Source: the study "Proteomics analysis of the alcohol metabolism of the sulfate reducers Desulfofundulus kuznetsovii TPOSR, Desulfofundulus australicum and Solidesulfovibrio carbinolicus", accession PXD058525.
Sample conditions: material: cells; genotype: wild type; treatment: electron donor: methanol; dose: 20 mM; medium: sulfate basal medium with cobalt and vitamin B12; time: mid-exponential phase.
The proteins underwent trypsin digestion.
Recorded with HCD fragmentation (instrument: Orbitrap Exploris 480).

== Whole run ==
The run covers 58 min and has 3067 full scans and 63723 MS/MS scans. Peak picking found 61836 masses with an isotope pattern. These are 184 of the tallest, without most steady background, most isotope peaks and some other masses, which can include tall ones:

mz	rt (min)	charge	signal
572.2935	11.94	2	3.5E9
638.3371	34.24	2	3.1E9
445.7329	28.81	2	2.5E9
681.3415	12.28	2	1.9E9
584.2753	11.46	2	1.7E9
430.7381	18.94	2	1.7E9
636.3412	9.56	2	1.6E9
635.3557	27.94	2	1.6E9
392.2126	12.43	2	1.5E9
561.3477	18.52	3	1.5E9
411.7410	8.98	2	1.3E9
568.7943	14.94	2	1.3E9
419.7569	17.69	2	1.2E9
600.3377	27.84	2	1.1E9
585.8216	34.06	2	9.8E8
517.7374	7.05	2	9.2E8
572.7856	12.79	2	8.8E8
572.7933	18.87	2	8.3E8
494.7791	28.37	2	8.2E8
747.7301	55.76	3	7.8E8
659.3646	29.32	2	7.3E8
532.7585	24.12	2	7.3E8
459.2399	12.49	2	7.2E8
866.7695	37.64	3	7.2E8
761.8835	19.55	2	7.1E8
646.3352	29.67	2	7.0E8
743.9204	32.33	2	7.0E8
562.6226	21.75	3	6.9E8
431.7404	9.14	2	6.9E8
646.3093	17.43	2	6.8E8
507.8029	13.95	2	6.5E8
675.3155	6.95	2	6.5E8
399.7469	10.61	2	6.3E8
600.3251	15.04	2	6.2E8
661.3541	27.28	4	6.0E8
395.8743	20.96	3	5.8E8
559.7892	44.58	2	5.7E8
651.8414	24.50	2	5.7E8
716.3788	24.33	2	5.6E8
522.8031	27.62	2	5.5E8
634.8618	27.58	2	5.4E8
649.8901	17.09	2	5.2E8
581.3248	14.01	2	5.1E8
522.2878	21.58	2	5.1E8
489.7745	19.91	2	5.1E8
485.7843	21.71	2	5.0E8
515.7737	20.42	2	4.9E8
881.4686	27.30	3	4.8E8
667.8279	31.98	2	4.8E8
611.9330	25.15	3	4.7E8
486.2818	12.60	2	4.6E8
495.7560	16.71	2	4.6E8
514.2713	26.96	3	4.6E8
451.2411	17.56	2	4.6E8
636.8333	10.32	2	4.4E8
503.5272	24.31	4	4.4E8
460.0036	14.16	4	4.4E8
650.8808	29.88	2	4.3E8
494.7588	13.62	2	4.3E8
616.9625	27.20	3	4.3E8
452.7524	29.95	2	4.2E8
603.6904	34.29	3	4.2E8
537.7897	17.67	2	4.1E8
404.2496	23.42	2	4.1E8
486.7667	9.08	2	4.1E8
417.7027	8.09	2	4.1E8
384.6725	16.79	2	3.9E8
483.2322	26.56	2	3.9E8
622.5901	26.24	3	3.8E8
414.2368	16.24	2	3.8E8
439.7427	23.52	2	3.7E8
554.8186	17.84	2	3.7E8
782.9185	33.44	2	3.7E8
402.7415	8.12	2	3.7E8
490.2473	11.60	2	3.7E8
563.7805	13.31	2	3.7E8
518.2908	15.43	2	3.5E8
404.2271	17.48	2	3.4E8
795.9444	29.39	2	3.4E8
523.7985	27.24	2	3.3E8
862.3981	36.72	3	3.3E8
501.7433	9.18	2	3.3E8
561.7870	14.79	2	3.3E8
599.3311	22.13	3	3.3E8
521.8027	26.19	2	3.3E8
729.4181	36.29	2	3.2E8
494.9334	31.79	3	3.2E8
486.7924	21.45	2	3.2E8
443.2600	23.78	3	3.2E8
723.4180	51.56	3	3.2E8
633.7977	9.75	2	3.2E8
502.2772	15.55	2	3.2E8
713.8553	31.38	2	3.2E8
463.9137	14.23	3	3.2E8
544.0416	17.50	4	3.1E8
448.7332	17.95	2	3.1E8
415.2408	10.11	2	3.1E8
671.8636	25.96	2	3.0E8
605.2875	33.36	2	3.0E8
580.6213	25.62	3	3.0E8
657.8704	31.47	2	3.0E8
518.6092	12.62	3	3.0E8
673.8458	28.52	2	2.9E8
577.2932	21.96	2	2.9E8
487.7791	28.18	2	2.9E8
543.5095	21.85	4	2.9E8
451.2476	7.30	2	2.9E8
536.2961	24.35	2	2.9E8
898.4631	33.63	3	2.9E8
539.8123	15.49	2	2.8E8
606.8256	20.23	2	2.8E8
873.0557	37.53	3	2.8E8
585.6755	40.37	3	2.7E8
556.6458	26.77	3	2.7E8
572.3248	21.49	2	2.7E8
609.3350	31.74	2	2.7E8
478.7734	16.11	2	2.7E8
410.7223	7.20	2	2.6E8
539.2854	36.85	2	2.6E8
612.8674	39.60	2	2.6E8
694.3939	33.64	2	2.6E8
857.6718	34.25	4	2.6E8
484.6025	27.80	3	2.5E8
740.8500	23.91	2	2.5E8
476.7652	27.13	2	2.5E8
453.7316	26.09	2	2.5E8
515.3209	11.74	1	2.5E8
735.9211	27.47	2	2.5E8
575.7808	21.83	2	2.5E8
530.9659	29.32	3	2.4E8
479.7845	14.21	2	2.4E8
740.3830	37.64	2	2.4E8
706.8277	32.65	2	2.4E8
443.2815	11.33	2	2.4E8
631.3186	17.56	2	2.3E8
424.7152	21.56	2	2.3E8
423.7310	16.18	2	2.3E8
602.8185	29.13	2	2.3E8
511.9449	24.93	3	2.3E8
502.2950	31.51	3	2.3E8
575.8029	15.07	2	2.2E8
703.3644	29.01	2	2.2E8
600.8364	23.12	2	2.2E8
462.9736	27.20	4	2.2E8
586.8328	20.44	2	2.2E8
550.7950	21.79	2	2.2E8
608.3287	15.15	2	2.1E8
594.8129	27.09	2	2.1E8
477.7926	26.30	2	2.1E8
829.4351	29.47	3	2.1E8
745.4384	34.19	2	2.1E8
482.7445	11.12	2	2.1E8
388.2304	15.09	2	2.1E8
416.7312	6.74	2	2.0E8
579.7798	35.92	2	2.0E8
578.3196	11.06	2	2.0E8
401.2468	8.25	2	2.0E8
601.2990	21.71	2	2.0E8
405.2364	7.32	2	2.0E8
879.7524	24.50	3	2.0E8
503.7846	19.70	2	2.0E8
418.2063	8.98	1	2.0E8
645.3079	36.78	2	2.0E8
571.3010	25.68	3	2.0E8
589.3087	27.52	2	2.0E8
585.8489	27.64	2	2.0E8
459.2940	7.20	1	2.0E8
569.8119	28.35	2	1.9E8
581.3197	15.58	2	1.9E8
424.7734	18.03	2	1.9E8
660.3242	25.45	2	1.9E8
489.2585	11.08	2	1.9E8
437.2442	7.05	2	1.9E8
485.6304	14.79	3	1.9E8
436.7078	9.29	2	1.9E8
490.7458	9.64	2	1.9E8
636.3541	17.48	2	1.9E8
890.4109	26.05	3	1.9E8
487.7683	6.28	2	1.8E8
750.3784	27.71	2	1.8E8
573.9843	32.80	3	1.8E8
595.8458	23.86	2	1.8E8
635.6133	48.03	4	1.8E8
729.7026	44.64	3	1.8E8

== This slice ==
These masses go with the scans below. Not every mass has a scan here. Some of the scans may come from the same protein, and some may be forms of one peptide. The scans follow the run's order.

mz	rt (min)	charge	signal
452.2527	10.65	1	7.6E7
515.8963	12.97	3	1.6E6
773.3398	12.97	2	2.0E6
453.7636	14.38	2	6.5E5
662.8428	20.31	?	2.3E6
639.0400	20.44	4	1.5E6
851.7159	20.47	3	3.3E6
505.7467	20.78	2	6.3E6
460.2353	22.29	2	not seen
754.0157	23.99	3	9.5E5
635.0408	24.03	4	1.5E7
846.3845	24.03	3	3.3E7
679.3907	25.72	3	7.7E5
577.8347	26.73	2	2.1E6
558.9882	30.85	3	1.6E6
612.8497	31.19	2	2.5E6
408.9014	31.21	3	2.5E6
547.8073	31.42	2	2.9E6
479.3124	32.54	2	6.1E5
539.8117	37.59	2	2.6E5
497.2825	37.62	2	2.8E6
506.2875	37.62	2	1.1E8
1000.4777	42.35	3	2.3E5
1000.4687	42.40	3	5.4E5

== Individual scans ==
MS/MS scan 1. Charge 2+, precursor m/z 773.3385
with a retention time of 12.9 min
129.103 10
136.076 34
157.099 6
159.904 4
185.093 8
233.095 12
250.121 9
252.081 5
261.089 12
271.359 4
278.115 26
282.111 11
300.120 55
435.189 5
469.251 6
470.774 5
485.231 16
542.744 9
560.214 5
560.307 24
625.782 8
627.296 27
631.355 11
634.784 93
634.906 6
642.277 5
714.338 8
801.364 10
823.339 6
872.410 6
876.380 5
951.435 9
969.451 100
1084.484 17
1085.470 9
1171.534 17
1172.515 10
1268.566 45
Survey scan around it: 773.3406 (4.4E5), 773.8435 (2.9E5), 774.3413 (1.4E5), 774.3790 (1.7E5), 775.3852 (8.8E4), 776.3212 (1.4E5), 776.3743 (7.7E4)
Putative peptide: YNPSDPASSPHMDK (99%)
Protein: Fumarate reductase iron-sulfur subunit (frdB, A0A4P6HL12, Solidesulfovibrio carbinolicus)
Interpreted peaks:
627.296,y5
714.338,y6
801.364,y7
872.410,y8
969.451,y9
485.231,y9^2
1084.484,y10
542.744,y10^2
1268.566,y12
634.784,y12^2
278.115,b2
129.103,y1-18
951.435,y9-18
625.782,y12-18^2
261.089,b2-17
250.121,a2
157.099,internal-PS-28
185.093,internal-PS
282.111,internal-PSD-18
300.120,internal-PSD
136.076,immonium Y

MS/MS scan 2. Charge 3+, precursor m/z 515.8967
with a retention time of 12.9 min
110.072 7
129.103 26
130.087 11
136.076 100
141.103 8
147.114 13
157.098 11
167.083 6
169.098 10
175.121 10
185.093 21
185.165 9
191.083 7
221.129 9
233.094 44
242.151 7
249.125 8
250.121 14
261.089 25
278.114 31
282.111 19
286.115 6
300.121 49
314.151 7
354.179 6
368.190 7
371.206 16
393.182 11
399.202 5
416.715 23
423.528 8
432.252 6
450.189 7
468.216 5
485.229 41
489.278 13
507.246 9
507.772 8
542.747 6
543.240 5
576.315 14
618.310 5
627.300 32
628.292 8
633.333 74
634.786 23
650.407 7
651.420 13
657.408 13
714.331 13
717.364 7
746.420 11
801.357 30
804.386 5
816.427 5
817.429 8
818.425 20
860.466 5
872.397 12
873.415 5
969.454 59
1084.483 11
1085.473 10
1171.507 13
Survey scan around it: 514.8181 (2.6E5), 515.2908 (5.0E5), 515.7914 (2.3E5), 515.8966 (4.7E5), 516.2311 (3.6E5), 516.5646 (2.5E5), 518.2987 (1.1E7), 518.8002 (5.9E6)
Same neutral mass as scan 1, at another charge and at about the same time. Recurring here: that scan's y6, y7, y8, y9, y9^2, y10, y10^2 and y12^2.
Putative peptide: YNPSDPASSPHMDK (99%)
Protein: Fumarate reductase iron-sulfur subunit (frdB, A0A4P6HL12, Solidesulfovibrio carbinolicus)
Interpreted peaks:
147.114,y1
393.182,y3
627.300,y5
314.151,y5^2
714.331,y6
801.357,y7
872.397,y8
969.454,y9
485.229,y9^2
1084.483,y10
542.747,y10^2
1171.507,y11
634.786,y12^2
423.528,y12^3
278.114,b2
129.103,y1-18
130.087,y1-17
261.089,b2-17
250.121,a2
141.103,internal-PA-28
157.098,internal-PS-28
167.083,internal-PS-18
169.098,internal-PA
185.093,internal-PS
282.111,internal-PSD-18
300.121,internal-PSD
110.072,immonium H
136.076,immonium Y

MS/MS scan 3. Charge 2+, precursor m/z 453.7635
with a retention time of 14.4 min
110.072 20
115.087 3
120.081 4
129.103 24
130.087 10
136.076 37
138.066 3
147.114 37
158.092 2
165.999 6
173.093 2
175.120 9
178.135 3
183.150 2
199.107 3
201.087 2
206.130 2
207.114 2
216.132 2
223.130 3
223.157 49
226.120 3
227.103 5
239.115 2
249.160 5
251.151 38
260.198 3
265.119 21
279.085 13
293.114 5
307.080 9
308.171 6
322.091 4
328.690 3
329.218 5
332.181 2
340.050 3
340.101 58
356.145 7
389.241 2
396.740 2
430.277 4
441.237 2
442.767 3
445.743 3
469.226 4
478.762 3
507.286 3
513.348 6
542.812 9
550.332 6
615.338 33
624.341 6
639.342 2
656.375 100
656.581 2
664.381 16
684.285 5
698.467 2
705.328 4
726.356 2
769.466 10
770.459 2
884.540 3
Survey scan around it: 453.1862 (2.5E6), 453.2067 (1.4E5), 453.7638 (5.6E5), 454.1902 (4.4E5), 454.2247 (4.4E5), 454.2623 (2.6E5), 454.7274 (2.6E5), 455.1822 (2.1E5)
Putative peptide: HLPEALAR (90%)
Protein: Replication-associated recombination protein A (C3Y92_08330, A0A4P6HJG1, Solidesulfovibrio carbinolicus)
Interpreted peaks:
175.120,y1
430.277,y4
656.375,y6
328.690,y6^2
769.466,y7
251.151,b2
158.092,y1-17
639.342,y6-17
223.157,a2
110.072,immonium H

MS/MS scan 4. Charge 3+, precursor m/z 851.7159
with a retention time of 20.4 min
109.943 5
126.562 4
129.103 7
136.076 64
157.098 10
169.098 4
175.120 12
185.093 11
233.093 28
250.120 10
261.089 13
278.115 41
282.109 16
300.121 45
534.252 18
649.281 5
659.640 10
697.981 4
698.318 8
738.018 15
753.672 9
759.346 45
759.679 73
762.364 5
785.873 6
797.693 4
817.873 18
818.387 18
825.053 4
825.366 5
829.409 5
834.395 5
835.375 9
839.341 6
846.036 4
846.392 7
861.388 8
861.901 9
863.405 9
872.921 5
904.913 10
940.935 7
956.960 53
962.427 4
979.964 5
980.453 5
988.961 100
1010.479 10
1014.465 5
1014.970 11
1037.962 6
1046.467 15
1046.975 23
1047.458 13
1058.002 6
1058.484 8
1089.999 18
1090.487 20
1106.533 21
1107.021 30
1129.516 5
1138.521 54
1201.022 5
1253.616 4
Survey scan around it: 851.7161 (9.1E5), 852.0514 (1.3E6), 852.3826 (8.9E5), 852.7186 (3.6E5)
Compared with scan 2, this peptide measures about 1007.46 Da heavier. Shared peaks include that scan's b2. Moved by the same mass, divided by the ion's charge: that scan's y5^2 to 817.873 (y13^2 here), y9^2 to 988.961 (y17^2 here), y10^2 to 1046.467 (y18^2 here), y12^2 to 1138.521 (y20^2 here), y12^3 to 759.346 (y20^3 here).
Putative peptide: YNPSDPASSPHM[Oxidation]DKFTLDETER (99%)
Protein: Fumarate reductase iron-sulfur subunit (frdB, A0A4P6HL12, Solidesulfovibrio carbinolicus)
Interpreted peaks:
175.120,y1
534.252,y4
649.281,y5
762.364,y6
863.405,y7
1010.479,y8
1253.616,y10
817.873,y13^2
861.388,y14^2
904.913,y15^2
988.961,y17^2
1046.467,y18^2
1089.999,y19^2
1138.521,y20^2
759.346,y20^3
278.115,b2
846.392,y7-17
956.960,y17-64^2
979.964,y17-18^2
980.453,y17-17^2
1014.465,y18-64^2
1037.962,y18-17^2
1129.516,y20-18^2
261.089,b2-17
250.120,a2
846.036,precursor-17^3
157.098,internal-PS-28
169.098,internal-PA
185.093,internal-PS
282.109,internal-PSD-18
300.121,internal-PSD
136.076,immonium Y
759.679,y20^3 13C
1014.970,y18-64^2 13C
1046.975,y18^2 13C

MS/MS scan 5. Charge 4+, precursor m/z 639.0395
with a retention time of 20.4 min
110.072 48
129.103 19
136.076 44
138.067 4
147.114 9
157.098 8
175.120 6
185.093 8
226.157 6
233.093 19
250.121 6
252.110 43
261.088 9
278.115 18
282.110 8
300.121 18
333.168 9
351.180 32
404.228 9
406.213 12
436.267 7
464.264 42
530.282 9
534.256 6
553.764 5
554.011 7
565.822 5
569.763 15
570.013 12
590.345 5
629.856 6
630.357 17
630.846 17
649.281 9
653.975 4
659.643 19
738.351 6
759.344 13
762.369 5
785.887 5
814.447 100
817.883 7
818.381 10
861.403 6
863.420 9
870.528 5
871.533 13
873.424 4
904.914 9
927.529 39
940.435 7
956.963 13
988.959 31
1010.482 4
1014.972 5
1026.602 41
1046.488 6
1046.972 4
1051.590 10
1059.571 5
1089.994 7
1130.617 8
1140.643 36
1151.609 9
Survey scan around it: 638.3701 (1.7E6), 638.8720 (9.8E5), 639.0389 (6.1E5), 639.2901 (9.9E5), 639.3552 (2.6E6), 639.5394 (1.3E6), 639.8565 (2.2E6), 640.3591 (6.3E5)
Same neutral mass as scan 4, in a different charge state and at about the same time. The peaks in common include that scan's y8, y13^2, y14^2, y15^2, y17^2, y18^2, y19^2 and y20^3.
Putative peptide: YNPSDPASSPHM[Oxidation]DKFTLDETER (99%)
Protein: Fumarate reductase iron-sulfur subunit (frdB, A0A4P6HL12, Solidesulfovibrio carbinolicus)
Interpreted peaks:
175.120,y1
534.256,y4
649.281,y5
762.369,y6
863.420,y7
1010.482,y8
817.883,y13^2
861.403,y14^2
904.914,y15^2
940.435,y16^2
988.959,y17^2
659.643,y17^3
1046.488,y18^2
1089.994,y19^2
759.344,y20^3
569.763,y20^4
278.115,b2
785.887,y13-64^2
956.963,y17-64^2
261.088,b2-17
250.121,a2
282.110,internal-PSD-18
300.121,internal-PSD
110.072,immonium H
136.076,immonium Y
570.013,y20^4 13C
818.381,y13^2 13C
Apparently also in the isolation window: HNVLPVVDATGR [z=2] - b2 252.110, b3 351.180, y4 404.228, b4 464.264, y8 814.447, y9 927.529, y10 1026.602, y11 1140.643

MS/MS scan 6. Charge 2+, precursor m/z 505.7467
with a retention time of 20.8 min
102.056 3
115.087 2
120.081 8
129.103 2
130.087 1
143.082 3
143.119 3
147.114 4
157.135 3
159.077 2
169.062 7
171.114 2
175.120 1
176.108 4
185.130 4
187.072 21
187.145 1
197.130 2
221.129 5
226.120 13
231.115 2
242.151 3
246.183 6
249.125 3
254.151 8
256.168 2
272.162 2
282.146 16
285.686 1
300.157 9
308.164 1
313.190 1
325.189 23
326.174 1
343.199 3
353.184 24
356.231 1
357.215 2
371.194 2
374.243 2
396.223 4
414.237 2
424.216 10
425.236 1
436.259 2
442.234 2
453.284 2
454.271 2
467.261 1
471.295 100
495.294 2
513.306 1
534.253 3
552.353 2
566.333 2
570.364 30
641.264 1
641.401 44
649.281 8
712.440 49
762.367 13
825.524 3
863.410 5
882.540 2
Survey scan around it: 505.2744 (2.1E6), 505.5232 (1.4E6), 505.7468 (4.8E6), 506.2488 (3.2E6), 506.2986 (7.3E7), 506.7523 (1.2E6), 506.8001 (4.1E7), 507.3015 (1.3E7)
Compared with scan 4, this peptide measures about 1542.65 Da lighter. The peaks in common include scan 4's y1, y4, y5, y6 and y7.
Putative peptide: FTLDETER (90%)
Protein: Fumarate reductase iron-sulfur subunit (frdB, A0A4P6HL12, Solidesulfovibrio carbinolicus)
Interpreted peaks:
175.120,y1
534.253,y4
649.281,y5
762.367,y6
863.410,y7
249.125,b2
231.115,b2-18
221.129,a2
102.056,immonium E
120.081,immonium F
Apparently also in the isolation window: EGLAAVPQVK [z=2] - y1 147.114, b2 187.072, y2 246.183, b3 300.157, b4 371.194, y3 374.243, b5 442.234, y4 471.295, y5 570.364, y6 641.401, y7 712.440, y8 825.524, y9 882.540

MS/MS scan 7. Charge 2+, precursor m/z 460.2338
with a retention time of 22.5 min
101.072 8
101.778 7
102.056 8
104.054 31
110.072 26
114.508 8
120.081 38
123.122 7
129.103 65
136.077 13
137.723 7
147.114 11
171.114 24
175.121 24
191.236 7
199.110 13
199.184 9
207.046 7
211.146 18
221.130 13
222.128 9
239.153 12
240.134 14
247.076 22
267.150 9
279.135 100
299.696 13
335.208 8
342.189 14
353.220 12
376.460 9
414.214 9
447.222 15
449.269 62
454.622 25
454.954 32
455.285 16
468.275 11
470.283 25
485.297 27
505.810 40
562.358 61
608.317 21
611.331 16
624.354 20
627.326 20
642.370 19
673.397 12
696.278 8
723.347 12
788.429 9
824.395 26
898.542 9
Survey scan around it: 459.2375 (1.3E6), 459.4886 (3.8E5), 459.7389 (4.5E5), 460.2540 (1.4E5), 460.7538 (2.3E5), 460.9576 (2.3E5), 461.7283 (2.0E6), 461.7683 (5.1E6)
Putative peptide: MDLLGNEK (70%)
Protein: Replication-associated recombination protein A (C3Y92_08330, A0A4P6HJG1, Solidesulfovibrio carbinolicus), if the peptide is right
Interpreted peaks:
147.114,y1
447.222,y4
673.397,y6
788.429,y7
247.076,b2
129.103,y1-18
102.056,immonium E
104.054,immonium M

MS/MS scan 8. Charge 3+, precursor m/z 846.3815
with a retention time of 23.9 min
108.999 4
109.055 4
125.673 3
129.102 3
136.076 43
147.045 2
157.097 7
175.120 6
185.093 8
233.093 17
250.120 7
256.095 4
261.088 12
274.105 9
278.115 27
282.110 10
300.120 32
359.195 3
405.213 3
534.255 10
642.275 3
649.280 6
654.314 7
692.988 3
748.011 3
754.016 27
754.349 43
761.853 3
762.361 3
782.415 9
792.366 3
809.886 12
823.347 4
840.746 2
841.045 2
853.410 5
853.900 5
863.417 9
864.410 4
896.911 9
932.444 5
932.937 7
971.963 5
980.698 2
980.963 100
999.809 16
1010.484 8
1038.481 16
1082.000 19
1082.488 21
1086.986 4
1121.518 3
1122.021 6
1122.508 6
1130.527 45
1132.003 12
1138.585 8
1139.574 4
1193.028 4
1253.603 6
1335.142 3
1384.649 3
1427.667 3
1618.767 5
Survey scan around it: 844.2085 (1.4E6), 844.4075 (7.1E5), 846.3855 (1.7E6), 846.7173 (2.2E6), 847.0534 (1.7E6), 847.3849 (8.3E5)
Against scan 4, the neutral mass is about 16.00 Da lighter. The peaks in common include that scan's b2, y1, y4, y5, y6, y7, y8 and y10. Moved by the same mass, divided by the ion's charge: scan 4's y13^2 to 809.886, y15^2 to 896.911, y17^2 to 980.963, y18^2 to 1038.481, y19^2 to 1082.000.
Putative peptide: YNPSDPASSPHMDKFTLDETER (99%)
Protein: Fumarate reductase iron-sulfur subunit (frdB, A0A4P6HL12, Solidesulfovibrio carbinolicus)
Interpreted peaks:
175.120,y1
405.213,y3
534.255,y4
649.280,y5
762.361,y6
863.417,y7
1010.484,y8
1138.585,y9
1253.603,y10
1384.649,y11
1618.767,y13
809.886,y13^2
853.410,y14^2
896.911,y15^2
932.444,y16^2
980.963,y17^2
1038.481,y18^2
1082.000,y19^2
1130.527,y20^2
754.016,y20^3
278.115,b2
971.963,y17-18^2
1121.518,y20-18^2
1122.021,y20-17^2
261.088,b2-17
250.120,a2
157.097,internal-PS-28
185.093,internal-PS
282.110,internal-PSD-18
300.120,internal-PSD
136.076,immonium Y
754.349,y20^3 13C

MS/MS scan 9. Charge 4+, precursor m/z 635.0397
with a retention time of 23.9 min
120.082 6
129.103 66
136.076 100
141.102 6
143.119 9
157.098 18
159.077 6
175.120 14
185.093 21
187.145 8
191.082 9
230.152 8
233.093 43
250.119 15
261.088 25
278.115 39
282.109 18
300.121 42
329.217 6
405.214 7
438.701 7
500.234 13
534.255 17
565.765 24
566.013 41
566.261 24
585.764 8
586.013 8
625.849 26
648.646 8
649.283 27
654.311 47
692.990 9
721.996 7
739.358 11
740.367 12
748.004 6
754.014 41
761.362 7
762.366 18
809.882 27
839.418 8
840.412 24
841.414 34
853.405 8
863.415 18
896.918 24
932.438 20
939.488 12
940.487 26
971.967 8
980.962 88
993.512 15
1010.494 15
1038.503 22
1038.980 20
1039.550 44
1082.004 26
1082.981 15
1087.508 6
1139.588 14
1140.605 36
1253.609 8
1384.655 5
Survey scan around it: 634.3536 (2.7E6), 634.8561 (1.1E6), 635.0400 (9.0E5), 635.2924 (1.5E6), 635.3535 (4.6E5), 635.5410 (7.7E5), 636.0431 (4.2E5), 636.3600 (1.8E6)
The same neutral mass as scan 8, at another charge and at about the same time. The peaks in common include scan 8's y11, y13^2, y14^2, y15^2, y16^2, y17^2, y19^2 and y20^3.
Putative peptide: YNPSDPASSPHMDKFTLDETER (99%)
Protein: Fumarate reductase iron-sulfur subunit (frdB, A0A4P6HL12, Solidesulfovibrio carbinolicus)
Interpreted peaks:
175.120,y1
405.214,y3
534.255,y4
649.283,y5
762.366,y6
863.415,y7
1010.494,y8
1253.609,y10
1384.655,y11
761.362,y12^2
809.882,y13^2
853.405,y14^2
896.918,y15^2
932.438,y16^2
980.962,y17^2
654.311,y17^3
1082.004,y19^2
754.014,y20^3
565.765,y20^4
278.115,b2
971.967,y17-18^2
261.088,b2-17
250.119,a2
157.098,internal-PS-28
159.077,internal-AS
185.093,internal-PS
282.109,internal-PSD-18
300.121,internal-PSD
120.082,immonium F
136.076,immonium Y
566.013,y20^4 13C
566.261,y20^4 13C2

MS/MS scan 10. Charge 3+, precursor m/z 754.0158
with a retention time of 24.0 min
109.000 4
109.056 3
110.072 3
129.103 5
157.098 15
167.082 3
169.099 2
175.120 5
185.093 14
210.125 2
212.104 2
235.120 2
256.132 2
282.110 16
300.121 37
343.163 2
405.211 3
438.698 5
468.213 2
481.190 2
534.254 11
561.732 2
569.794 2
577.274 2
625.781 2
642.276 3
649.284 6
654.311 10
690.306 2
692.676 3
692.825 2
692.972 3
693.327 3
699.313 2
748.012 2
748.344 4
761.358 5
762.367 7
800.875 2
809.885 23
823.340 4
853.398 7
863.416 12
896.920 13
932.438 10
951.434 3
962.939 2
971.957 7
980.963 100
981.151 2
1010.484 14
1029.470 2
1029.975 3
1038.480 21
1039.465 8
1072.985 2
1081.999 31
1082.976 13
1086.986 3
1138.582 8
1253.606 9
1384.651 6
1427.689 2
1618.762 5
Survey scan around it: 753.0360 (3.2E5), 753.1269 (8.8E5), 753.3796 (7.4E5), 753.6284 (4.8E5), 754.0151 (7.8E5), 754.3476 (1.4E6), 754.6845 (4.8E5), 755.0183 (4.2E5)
Relative to scan 8, this peptide measures about 277.10 Da lighter. The peaks in common include scan 8's y13, y13^2, y14^2, y15^2, y16^2, y17^2, y18^2 and y19^2.
Putative peptide: PSDPASSPHMDKFTLDETER (99%)
Protein: Fumarate reductase iron-sulfur subunit (frdB, A0A4P6HL12, Solidesulfovibrio carbinolicus)
Interpreted peaks:
175.120,y1
405.211,y3
534.254,y4
649.284,y5
762.367,y6
863.416,y7
1010.484,y8
1138.582,y9
569.794,y9^2
1253.606,y10
1384.651,y11
692.825,y11^2
761.358,y12^2
1618.762,y13
809.885,y13^2
853.398,y14^2
896.920,y15^2
932.438,y16^2
980.963,y17^2
654.311,y17^3
1038.480,y18^2
1081.999,y19^2
185.093,b2
300.121,b3
468.213,b5
642.276,b7
438.698,b9^2
561.732,b11^2
625.781,b12^2
699.313,b13^2
800.875,y13-18^2
971.957,y17-18^2
1029.470,y18-18^2
1072.985,y19-18^2
167.082,b2-18
282.110,b3-18
690.306,b13-18^2
157.098,a2
748.012,precursor-18^3
748.344,precursor-17^3
169.099,internal-PA
235.120,internal-PH
256.132,internal-PAS
343.163,internal-PASS
481.190,internal-PHMD
577.274,internal-PASSPH
110.072,immonium H
693.327,y11^2 13C
1029.975,y18-18^2 13C

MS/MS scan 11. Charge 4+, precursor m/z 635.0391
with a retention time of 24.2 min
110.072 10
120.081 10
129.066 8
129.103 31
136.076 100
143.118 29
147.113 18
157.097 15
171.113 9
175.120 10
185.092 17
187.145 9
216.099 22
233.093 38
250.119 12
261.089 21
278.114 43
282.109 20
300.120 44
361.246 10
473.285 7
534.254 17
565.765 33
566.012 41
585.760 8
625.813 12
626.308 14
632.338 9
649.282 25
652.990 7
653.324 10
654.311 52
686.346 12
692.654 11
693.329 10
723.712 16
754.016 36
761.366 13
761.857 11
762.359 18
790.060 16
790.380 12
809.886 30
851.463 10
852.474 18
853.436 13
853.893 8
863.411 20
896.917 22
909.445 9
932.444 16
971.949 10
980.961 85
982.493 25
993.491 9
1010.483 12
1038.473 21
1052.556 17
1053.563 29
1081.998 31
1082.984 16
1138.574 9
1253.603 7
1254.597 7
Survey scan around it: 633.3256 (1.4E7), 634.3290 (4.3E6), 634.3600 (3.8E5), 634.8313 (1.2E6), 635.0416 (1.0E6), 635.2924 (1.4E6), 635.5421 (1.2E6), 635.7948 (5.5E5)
The same precursor as scan 9 and at about the same time. Recurring here: that scan's y13^2, y15^2, y16^2, y17^2, y17^3, y19^2, y20^3 and y20^4.
Putative peptide: YNPSDPASSPHMDKFTLDETER (99%)
Protein: Fumarate reductase iron-sulfur subunit (frdB, A0A4P6HL12, Solidesulfovibrio carbinolicus)
Interpreted peaks:
175.120,y1
534.254,y4
649.282,y5
762.359,y6
863.411,y7
1010.483,y8
1138.574,y9
1253.603,y10
761.366,y12^2
809.886,y13^2
896.917,y15^2
932.444,y16^2
980.961,y17^2
654.311,y17^3
1038.473,y18^2
692.654,y18^3
1081.998,y19^2
754.016,y20^3
565.765,y20^4
278.114,b2
971.949,y17-18^2
261.089,b2-17
250.119,a2
157.097,internal-PS-28
185.092,internal-PS
282.109,internal-PSD-18
300.120,internal-PSD
110.072,immonium H
120.081,immonium F
136.076,immonium Y
566.012,y20^4 13C
1254.597,y10 13C

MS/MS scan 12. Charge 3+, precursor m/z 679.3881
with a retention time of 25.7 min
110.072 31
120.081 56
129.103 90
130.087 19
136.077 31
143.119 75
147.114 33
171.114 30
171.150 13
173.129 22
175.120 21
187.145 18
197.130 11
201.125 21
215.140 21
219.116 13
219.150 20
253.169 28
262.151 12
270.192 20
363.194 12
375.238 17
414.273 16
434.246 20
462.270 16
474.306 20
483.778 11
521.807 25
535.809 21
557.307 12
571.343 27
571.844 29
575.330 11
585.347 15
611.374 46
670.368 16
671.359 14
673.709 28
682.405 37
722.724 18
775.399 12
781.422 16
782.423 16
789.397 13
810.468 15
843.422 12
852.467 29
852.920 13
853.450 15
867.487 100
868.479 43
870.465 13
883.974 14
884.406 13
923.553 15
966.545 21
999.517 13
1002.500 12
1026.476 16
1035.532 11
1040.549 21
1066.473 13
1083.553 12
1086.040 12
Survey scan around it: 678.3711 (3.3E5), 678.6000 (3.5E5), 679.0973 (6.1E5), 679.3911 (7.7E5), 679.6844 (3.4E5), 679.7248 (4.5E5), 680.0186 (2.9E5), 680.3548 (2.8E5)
Putative peptide: IRPAKLEDFVGQAHVISR (99%)
Protein: Replication-associated recombination protein A (C3Y92_08330, A0A4P6HJG1, Solidesulfovibrio carbinolicus)
Interpreted peaks:
175.120,y1
262.151,y2
375.238,y3
474.306,y4
611.374,y5
682.405,y6
810.468,y7
867.487,y8
434.246,y8^2
966.545,y9
483.778,y9^2
557.307,y10^2
883.974,y16^2
270.192,b2
923.553,b8
462.270,b8^2
535.809,b9^2
585.347,b10^2
253.169,b2-17
673.709,precursor-17^3
110.072,immonium H
120.081,immonium F

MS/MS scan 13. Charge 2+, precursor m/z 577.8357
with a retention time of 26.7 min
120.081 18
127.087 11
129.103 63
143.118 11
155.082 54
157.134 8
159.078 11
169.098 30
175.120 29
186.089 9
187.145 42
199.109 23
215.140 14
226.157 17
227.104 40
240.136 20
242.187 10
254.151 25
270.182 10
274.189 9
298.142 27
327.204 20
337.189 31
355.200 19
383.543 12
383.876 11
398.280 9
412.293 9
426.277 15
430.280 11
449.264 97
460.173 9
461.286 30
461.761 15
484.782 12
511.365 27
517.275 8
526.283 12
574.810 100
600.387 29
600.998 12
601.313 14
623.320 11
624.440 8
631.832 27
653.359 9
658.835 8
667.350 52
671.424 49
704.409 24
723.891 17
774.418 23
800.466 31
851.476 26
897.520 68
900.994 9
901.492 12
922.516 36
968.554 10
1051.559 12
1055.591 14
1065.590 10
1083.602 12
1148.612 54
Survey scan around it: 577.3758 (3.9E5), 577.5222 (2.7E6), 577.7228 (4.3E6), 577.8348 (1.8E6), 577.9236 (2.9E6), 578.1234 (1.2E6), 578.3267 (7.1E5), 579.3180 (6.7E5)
Putative peptide: VSAPEAGLAALR (99%)
Protein: Replication-associated recombination protein A (C3Y92_08330, A0A4P6HJG1, Solidesulfovibrio carbinolicus)
Interpreted peaks:
175.120,y1
430.280,y4
600.387,y6
671.424,y7
800.466,y8
897.520,y9
449.264,y9^2
968.554,y10
484.782,y10^2
1055.591,y11
355.200,b4
169.098,b2-18
240.136,b3-18
337.189,b4-18
327.204,a4
298.142,internal-APE

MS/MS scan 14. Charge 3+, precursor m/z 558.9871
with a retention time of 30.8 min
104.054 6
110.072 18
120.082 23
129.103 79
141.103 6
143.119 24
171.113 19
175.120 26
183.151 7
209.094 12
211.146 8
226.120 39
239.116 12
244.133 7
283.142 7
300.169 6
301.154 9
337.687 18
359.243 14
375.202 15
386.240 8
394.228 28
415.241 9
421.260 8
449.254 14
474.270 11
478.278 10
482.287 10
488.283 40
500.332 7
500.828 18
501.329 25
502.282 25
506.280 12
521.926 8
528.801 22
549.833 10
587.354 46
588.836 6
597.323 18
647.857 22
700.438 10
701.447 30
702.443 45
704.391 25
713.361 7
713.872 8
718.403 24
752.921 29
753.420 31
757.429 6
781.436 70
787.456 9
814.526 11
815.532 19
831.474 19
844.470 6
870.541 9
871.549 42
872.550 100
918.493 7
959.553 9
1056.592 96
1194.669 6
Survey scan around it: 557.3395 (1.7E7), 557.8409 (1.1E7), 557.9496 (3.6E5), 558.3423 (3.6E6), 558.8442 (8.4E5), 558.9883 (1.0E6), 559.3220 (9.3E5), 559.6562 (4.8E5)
Putative peptide: LGPLTHPQLMVLAER (99%)
Protein: Replication-associated recombination protein A (C3Y92_08330, A0A4P6HJG1, Solidesulfovibrio carbinolicus)
Interpreted peaks:
175.120,y1
375.202,y3
488.283,y4
587.354,y5
718.403,y6
831.474,y7
959.553,y8
1056.592,y9
528.801,y9^2
597.323,y10^2
647.857,y11^2
704.391,y12^2
752.921,y13^2
502.282,y13^3
781.436,y14^2
171.113,b2
844.470,b8
143.119,a2
183.151,internal-PL-28
211.146,internal-PL
226.120,internal-PQ
239.116,internal-TH
415.241,internal-MVLA
449.254,internal-PLTH
104.054,immonium M
110.072,immonium H
753.420,y13^2 13C

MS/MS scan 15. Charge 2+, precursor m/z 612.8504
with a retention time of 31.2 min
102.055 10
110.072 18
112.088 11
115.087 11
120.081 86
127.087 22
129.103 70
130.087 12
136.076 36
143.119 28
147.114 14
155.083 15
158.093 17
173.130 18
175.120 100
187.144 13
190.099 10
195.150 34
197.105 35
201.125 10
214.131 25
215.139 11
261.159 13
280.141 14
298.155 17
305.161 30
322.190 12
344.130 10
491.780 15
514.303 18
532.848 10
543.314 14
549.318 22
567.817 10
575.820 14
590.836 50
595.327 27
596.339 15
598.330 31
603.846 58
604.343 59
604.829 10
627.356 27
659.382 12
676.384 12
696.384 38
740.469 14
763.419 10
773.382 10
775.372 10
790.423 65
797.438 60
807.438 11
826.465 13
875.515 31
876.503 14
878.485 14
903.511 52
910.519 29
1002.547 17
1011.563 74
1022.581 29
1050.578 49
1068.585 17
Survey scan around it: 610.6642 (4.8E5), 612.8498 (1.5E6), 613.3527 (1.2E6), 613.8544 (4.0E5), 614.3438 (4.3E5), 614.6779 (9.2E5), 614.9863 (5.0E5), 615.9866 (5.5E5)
Putative peptide: GRTLTFNIFR (99%)
Protein: Fumarate reductase iron-sulfur subunit (frdB, A0A4P6HL12, Solidesulfovibrio carbinolicus)
Interpreted peaks:
175.120,y1
322.190,y2
549.318,y4
696.384,y5
797.438,y6
910.519,y7
1011.563,y8
214.131,b2
676.384,b6
790.423,b7
903.511,b8
1050.578,b9
158.093,y1-17
305.161,y2-17
575.820,y9-17^2
197.105,b2-17
298.155,b3-17
875.515,a8
1022.581,a9
603.846,precursor-18^2
187.144,internal-TL-28
215.139,internal-TL
261.159,internal-IF
112.088,immonium R-17
120.081,immonium F
604.343,precursor-18^2 13C

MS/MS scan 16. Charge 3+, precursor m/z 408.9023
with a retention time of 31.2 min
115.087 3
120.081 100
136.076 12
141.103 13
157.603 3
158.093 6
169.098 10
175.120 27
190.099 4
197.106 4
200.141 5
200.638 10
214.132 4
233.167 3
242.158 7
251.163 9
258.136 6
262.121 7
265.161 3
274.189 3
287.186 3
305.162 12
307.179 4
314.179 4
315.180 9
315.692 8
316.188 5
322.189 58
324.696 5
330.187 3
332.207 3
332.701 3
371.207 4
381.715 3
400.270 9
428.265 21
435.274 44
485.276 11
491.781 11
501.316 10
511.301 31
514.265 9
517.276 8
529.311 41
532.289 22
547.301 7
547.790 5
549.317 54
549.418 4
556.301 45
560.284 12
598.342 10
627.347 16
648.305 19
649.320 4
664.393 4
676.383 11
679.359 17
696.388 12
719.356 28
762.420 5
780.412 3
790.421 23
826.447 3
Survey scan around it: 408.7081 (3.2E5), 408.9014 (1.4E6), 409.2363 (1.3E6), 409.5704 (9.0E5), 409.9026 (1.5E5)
Same neutral mass as scan 15, in a different charge state and at about the same time. The peaks in common include that scan's b2, b6, b7, y1, y2, y4 and y5.
Putative peptide: GRTLTFNIFR (99%)
Protein: Fumarate reductase iron-sulfur subunit (frdB, A0A4P6HL12, Solidesulfovibrio carbinolicus)
Interpreted peaks:
175.120,y1
322.189,y2
435.274,y3
549.317,y4
696.388,y5
214.132,b2
315.180,b3
158.093,b3^2
428.265,b4
529.311,b5
265.161,b5^2
676.383,b6
790.421,b7
305.162,y2-17
532.289,y4-17
679.359,y5-17
780.412,y6-17
197.106,b2-17
511.301,b5-18
517.276,b9-17^2
287.186,a3
400.270,a4
501.316,a5
262.121,internal-FN
316.188,internal-TLT
120.081,immonium F

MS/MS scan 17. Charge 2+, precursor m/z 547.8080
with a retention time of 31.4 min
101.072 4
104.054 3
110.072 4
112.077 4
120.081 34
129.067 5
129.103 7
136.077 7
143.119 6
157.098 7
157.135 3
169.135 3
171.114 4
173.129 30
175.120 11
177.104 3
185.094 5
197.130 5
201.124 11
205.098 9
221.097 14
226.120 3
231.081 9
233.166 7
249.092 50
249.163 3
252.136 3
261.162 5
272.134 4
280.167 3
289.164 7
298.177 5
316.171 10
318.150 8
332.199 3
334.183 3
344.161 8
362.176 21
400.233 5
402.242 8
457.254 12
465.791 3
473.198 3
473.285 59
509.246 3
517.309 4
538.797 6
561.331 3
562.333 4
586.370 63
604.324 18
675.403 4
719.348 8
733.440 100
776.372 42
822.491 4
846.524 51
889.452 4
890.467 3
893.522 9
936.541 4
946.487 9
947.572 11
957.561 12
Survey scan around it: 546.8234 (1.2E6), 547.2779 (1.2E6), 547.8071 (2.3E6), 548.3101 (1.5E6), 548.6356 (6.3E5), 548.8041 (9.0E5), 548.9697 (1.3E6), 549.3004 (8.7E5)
Putative peptide: M[Oxidation]TLFIALNR (99%)
Protein: Fumarate reductase iron-sulfur subunit (frdB, A0A4P6HL12, Solidesulfovibrio carbinolicus)
Interpreted peaks:
175.120,y1
289.164,y2
473.285,y4
586.370,y5
733.440,y6
846.524,y7
947.572,y8
249.092,b2
362.176,b3
509.246,b4
272.134,y2-17
185.094,b2-64
231.081,b2-18
298.177,b3-64
604.324,b5-18
221.097,a2
334.183,a3
538.797,precursor-18^2
233.166,internal-LF-28
261.162,internal-LF
332.199,internal-FIA
104.054,immonium M
120.081,immonium F
Apparently also in the isolation window: FGIGDFGPGAR [z=2] - b2 205.098, y4 400.233, y5 457.254, y7 719.348, y8 776.372, y9 889.452

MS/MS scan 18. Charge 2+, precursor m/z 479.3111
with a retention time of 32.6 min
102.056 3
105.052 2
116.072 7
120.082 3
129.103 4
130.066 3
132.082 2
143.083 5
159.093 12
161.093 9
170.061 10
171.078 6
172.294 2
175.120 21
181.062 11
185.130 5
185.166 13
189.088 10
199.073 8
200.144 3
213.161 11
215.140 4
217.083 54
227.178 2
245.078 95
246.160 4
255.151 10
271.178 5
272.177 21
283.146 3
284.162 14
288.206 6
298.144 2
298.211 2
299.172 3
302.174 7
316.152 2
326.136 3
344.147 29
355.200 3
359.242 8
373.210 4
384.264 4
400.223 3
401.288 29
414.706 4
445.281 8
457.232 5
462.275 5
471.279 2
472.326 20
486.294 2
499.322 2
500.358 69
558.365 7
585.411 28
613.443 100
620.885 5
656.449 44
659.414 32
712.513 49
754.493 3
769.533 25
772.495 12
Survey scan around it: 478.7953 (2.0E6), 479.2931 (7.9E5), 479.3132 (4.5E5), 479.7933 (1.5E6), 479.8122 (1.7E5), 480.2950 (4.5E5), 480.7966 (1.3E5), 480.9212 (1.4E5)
Putative peptide: STLALILAR (99%)
Protein: Replication-associated recombination protein A (C3Y92_08330, A0A4P6HJG1, Solidesulfovibrio carbinolicus)
Interpreted peaks:
175.120,y1
246.160,y2
359.242,y3
472.326,y4
585.411,y5
656.449,y6
769.533,y7
189.088,b2
302.174,b3
373.210,b4
486.294,b5
171.078,b2-18
284.162,b3-18
355.200,b4-18
161.093,a2
298.211,internal-LAL
Apparently also in the isolation window: DEVLVILR [z=2] - b2 245.078, y2 288.206, b3 344.147, y3 401.288, b4 457.232, y4 500.358, y5 613.443, y6 712.513

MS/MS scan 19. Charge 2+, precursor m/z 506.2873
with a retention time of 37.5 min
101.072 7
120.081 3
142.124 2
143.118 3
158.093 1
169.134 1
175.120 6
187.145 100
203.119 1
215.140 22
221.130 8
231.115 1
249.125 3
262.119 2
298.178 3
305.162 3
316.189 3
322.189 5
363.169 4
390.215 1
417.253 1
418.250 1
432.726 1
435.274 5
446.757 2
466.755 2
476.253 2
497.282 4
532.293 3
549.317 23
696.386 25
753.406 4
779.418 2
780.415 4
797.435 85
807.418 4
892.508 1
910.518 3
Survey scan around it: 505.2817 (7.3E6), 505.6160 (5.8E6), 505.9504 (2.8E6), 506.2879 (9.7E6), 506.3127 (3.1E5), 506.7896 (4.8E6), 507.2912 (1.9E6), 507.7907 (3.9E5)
Compared with scan 16, the neutral mass is about 213.13 Da lighter. Recurring here: scan 16's y1, y2, y3, y4 and y5. Shifted by that mass: that scan's b4 to 215.140 (b2 here), b5 to 316.189 (b3 here).
Putative peptide: TLTFNIFR (99%)
Protein: Fumarate reductase iron-sulfur subunit (frdB, A0A4P6HL12, Solidesulfovibrio carbinolicus)
Interpreted peaks:
175.120,y1
322.189,y2
435.274,y3
549.317,y4
696.386,y5
797.435,y6
910.518,y7
215.140,b2
316.189,b3
158.093,y1-17
305.162,y2-17
418.250,y3-17
532.293,y4-17
779.418,y6-18
780.415,y6-17
390.215,y6-18^2
892.508,y7-18
446.757,y7-18^2
298.178,b3-18
187.145,a2
497.282,precursor-18^2
221.130,internal-TF-28
231.115,internal-TF-18
249.125,internal-TF
262.119,internal-FN
363.169,internal-TFN
476.253,internal-LTFN
120.081,immonium F

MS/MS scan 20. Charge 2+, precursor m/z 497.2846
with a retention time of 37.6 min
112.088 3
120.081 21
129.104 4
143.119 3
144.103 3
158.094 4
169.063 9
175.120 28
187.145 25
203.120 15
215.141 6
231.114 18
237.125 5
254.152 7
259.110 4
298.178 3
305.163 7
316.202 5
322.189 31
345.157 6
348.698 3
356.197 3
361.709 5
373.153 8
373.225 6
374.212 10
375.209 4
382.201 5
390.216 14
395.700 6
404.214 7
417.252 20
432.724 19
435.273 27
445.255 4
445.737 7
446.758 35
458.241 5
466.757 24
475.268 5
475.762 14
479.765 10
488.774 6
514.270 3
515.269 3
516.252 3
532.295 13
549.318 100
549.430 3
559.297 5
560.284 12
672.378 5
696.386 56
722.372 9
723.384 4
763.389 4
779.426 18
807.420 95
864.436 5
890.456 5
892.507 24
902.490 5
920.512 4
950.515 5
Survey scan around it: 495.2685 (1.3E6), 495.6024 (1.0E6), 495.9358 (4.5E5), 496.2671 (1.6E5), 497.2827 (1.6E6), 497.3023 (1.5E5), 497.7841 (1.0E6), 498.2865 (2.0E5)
Relative to scan 19, this peptide measures about 18.01 Da lighter. The peaks in common include scan 19's b2, y1, y2, y3, y4 and y5. Moved by the same mass: scan 19's b3 to 298.178, y6 to 779.426, y7 to 892.507.
Putative peptide: TLT[Dehydrated]FNIFR (90%)
Protein: Fumarate reductase iron-sulfur subunit (frdB, A0A4P6HL12, Solidesulfovibrio carbinolicus)
Interpreted peaks:
175.120,y1
322.189,y2
435.273,y3
549.318,y4
696.386,y5
348.698,y5^2
779.426,y6
390.216,y6^2
892.507,y7
446.758,y7^2
215.141,b2
298.178,b3
559.297,b5
672.378,b6
158.094,y1-17
305.163,y2-17
532.295,y4-17
187.145,a2
488.774,precursor-17^2
203.120,internal-T[Dehydrated]F-28
231.114,internal-T[Dehydrated]F
345.157,internal-T[Dehydrated]FN
458.241,internal-LT[Dehydrated]FN
112.088,immonium R-17
120.081,immonium F

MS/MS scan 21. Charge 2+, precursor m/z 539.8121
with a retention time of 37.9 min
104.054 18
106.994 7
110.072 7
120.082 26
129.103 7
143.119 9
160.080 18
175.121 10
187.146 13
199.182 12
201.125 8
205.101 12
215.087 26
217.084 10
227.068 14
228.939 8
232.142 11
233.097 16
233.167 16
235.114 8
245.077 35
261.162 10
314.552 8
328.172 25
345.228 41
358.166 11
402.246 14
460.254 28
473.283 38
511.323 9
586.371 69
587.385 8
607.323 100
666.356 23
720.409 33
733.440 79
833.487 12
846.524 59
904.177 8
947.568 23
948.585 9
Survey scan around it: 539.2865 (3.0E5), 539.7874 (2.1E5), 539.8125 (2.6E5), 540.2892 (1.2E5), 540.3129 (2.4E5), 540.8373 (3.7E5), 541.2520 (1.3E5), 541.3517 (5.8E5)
Against scan 17, the neutral mass is about 15.99 Da lighter. Recurring here: scan 17's y1, y4, y5, y6, y7 and y8. Shifted by that mass: scan 17's b2 to 233.097.
Putative peptide: MTLFIALNR (99%)
Protein: Fumarate reductase iron-sulfur subunit (frdB, A0A4P6HL12, Solidesulfovibrio carbinolicus)
Interpreted peaks:
175.121,y1
402.246,y3
473.283,y4
586.371,y5
733.440,y6
846.524,y7
947.568,y8
233.097,b2
215.087,b2-18
328.172,b3-18
205.101,a2
233.167,internal-LF-28
261.162,internal-LF
104.054,immonium M
120.082,immonium F
Apparently also in the isolation window: EDLIFDLGR [z=2] - y2 232.142, b2 245.077, y3 345.228, b3 358.166, y4 460.254, y5 607.323, y6 720.409, y7 833.487

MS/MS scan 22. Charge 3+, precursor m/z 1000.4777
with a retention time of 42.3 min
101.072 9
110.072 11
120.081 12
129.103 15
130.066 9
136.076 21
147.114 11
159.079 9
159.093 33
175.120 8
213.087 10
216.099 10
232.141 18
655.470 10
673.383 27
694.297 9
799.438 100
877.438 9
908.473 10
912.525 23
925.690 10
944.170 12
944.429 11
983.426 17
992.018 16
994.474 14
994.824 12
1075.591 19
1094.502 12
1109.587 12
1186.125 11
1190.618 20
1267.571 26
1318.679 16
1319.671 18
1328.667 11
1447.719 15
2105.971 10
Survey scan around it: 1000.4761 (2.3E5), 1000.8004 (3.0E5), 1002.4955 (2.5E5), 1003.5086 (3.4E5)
Putative peptide: GYMYPHAYPDAWVEQDYLPEELVGR isolated at M+1 (90%)
Protein: Replication-associated recombination protein A (C3Y92_08330, A0A4P6HJG1, Solidesulfovibrio carbinolicus)
Interpreted peaks:
175.120,y1
232.141,y2
799.438,y7
912.525,y8
1075.591,y9
1190.618,y10
1318.679,y11
1447.719,y12
983.426,b8
994.474,precursor-17^3
213.087,internal-PD
101.072,immonium Q
110.072,immonium H
136.076,immonium Y
159.093,immonium W

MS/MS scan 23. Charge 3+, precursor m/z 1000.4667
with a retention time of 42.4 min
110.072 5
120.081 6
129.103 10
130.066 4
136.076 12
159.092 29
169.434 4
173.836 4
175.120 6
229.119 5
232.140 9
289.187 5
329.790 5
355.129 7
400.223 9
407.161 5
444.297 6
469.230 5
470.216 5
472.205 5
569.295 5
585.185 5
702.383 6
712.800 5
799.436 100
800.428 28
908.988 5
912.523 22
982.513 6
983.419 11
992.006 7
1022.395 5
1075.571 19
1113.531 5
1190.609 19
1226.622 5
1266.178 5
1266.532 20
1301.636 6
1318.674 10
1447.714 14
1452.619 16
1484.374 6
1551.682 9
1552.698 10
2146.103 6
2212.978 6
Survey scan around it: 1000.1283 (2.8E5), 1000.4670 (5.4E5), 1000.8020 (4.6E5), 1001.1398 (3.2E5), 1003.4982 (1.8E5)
Putative peptide: GYMYPHAYPDAWVEQDYLPEELVGR isolated at M+1 (99%)
Protein: Replication-associated recombination protein A (C3Y92_08330, A0A4P6HJG1, Solidesulfovibrio carbinolicus)
Interpreted peaks:
175.120,y1
232.140,y2
444.297,y4
702.383,y6
799.436,y7
400.223,y7^2
912.523,y8
1075.571,y9
1190.609,y10
1318.674,y11
1447.714,y12
983.419,b8
1266.532,b11
1452.619,b12
1551.682,b13
1301.636,y11-17
229.119,internal-VE
407.161,internal-QDY
469.230,internal-LPEE
472.205,internal-VEQD
110.072,immonium H
136.076,immonium Y
159.092,immonium W
1552.698,b13 13C

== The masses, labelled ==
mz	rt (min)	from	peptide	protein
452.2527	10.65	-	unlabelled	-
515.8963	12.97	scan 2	YNPSDPASSPHMDK	frdB
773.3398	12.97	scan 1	YNPSDPASSPHMDK	frdB
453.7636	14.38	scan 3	HLPEALAR	Replication-associated recombination protein A (A0A4P6HJG1)
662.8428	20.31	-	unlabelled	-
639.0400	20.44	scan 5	YNPSDPASSPHM[Oxidation]DKFTLDETER	frdB
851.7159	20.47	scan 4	YNPSDPASSPHM[Oxidation]DKFTLDETER	frdB
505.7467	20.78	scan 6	FTLDETER	frdB
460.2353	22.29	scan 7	MDLLGNEK (uncertain)	Replication-associated recombination protein A (A0A4P6HJG1), if the peptide is right
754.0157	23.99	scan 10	PSDPASSPHMDKFTLDETER	frdB
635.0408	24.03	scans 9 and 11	YNPSDPASSPHMDKFTLDETER	frdB
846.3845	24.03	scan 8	YNPSDPASSPHMDKFTLDETER	frdB
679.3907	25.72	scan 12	IRPAKLEDFVGQAHVISR	Replication-associated recombination protein A (A0A4P6HJG1)
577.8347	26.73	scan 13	VSAPEAGLAALR	Replication-associated recombination protein A (A0A4P6HJG1)
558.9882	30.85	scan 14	LGPLTHPQLMVLAER	Replication-associated recombination protein A (A0A4P6HJG1)
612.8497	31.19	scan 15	GRTLTFNIFR	frdB
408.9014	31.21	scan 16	GRTLTFNIFR	frdB
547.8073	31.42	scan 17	M[Oxidation]TLFIALNR	frdB
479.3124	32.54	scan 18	STLALILAR	Replication-associated recombination protein A (A0A4P6HJG1)
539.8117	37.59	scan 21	MTLFIALNR	frdB
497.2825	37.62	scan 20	TLT[Dehydrated]FNIFR	frdB
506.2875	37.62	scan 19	TLTFNIFR	frdB
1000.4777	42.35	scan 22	GYMYPHAYPDAWVEQDYLPEELVGR isolated at M+1	Replication-associated recombination protein A (A0A4P6HJG1)
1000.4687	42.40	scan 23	GYMYPHAYPDAWVEQDYLPEELVGR isolated at M+1	Replication-associated recombination protein A (A0A4P6HJG1)

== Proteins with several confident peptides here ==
- Scans 1, 2, 4, 5, 6, 8, 9, 10, 11, 15, 16, 17, 19, 20 and 21: 7 peptides of Fumarate reductase iron-sulfur subunit (frdB, A0A4P6HL12, Solidesulfovibrio carbinolicus). These scans cover residues 2-42 of its 251 residues.
- Scans 3, 12, 13, 14, 18, 22 and 23: 6 peptides of Replication-associated recombination protein A (C3Y92_08330, A0A4P6HJG1, Solidesulfovibrio carbinolicus). These scans cover residues 15-32, 56-64, 73-84, 145-159, 210-217 and 358-382 of its 408 residues. Scan 7 may belong here too.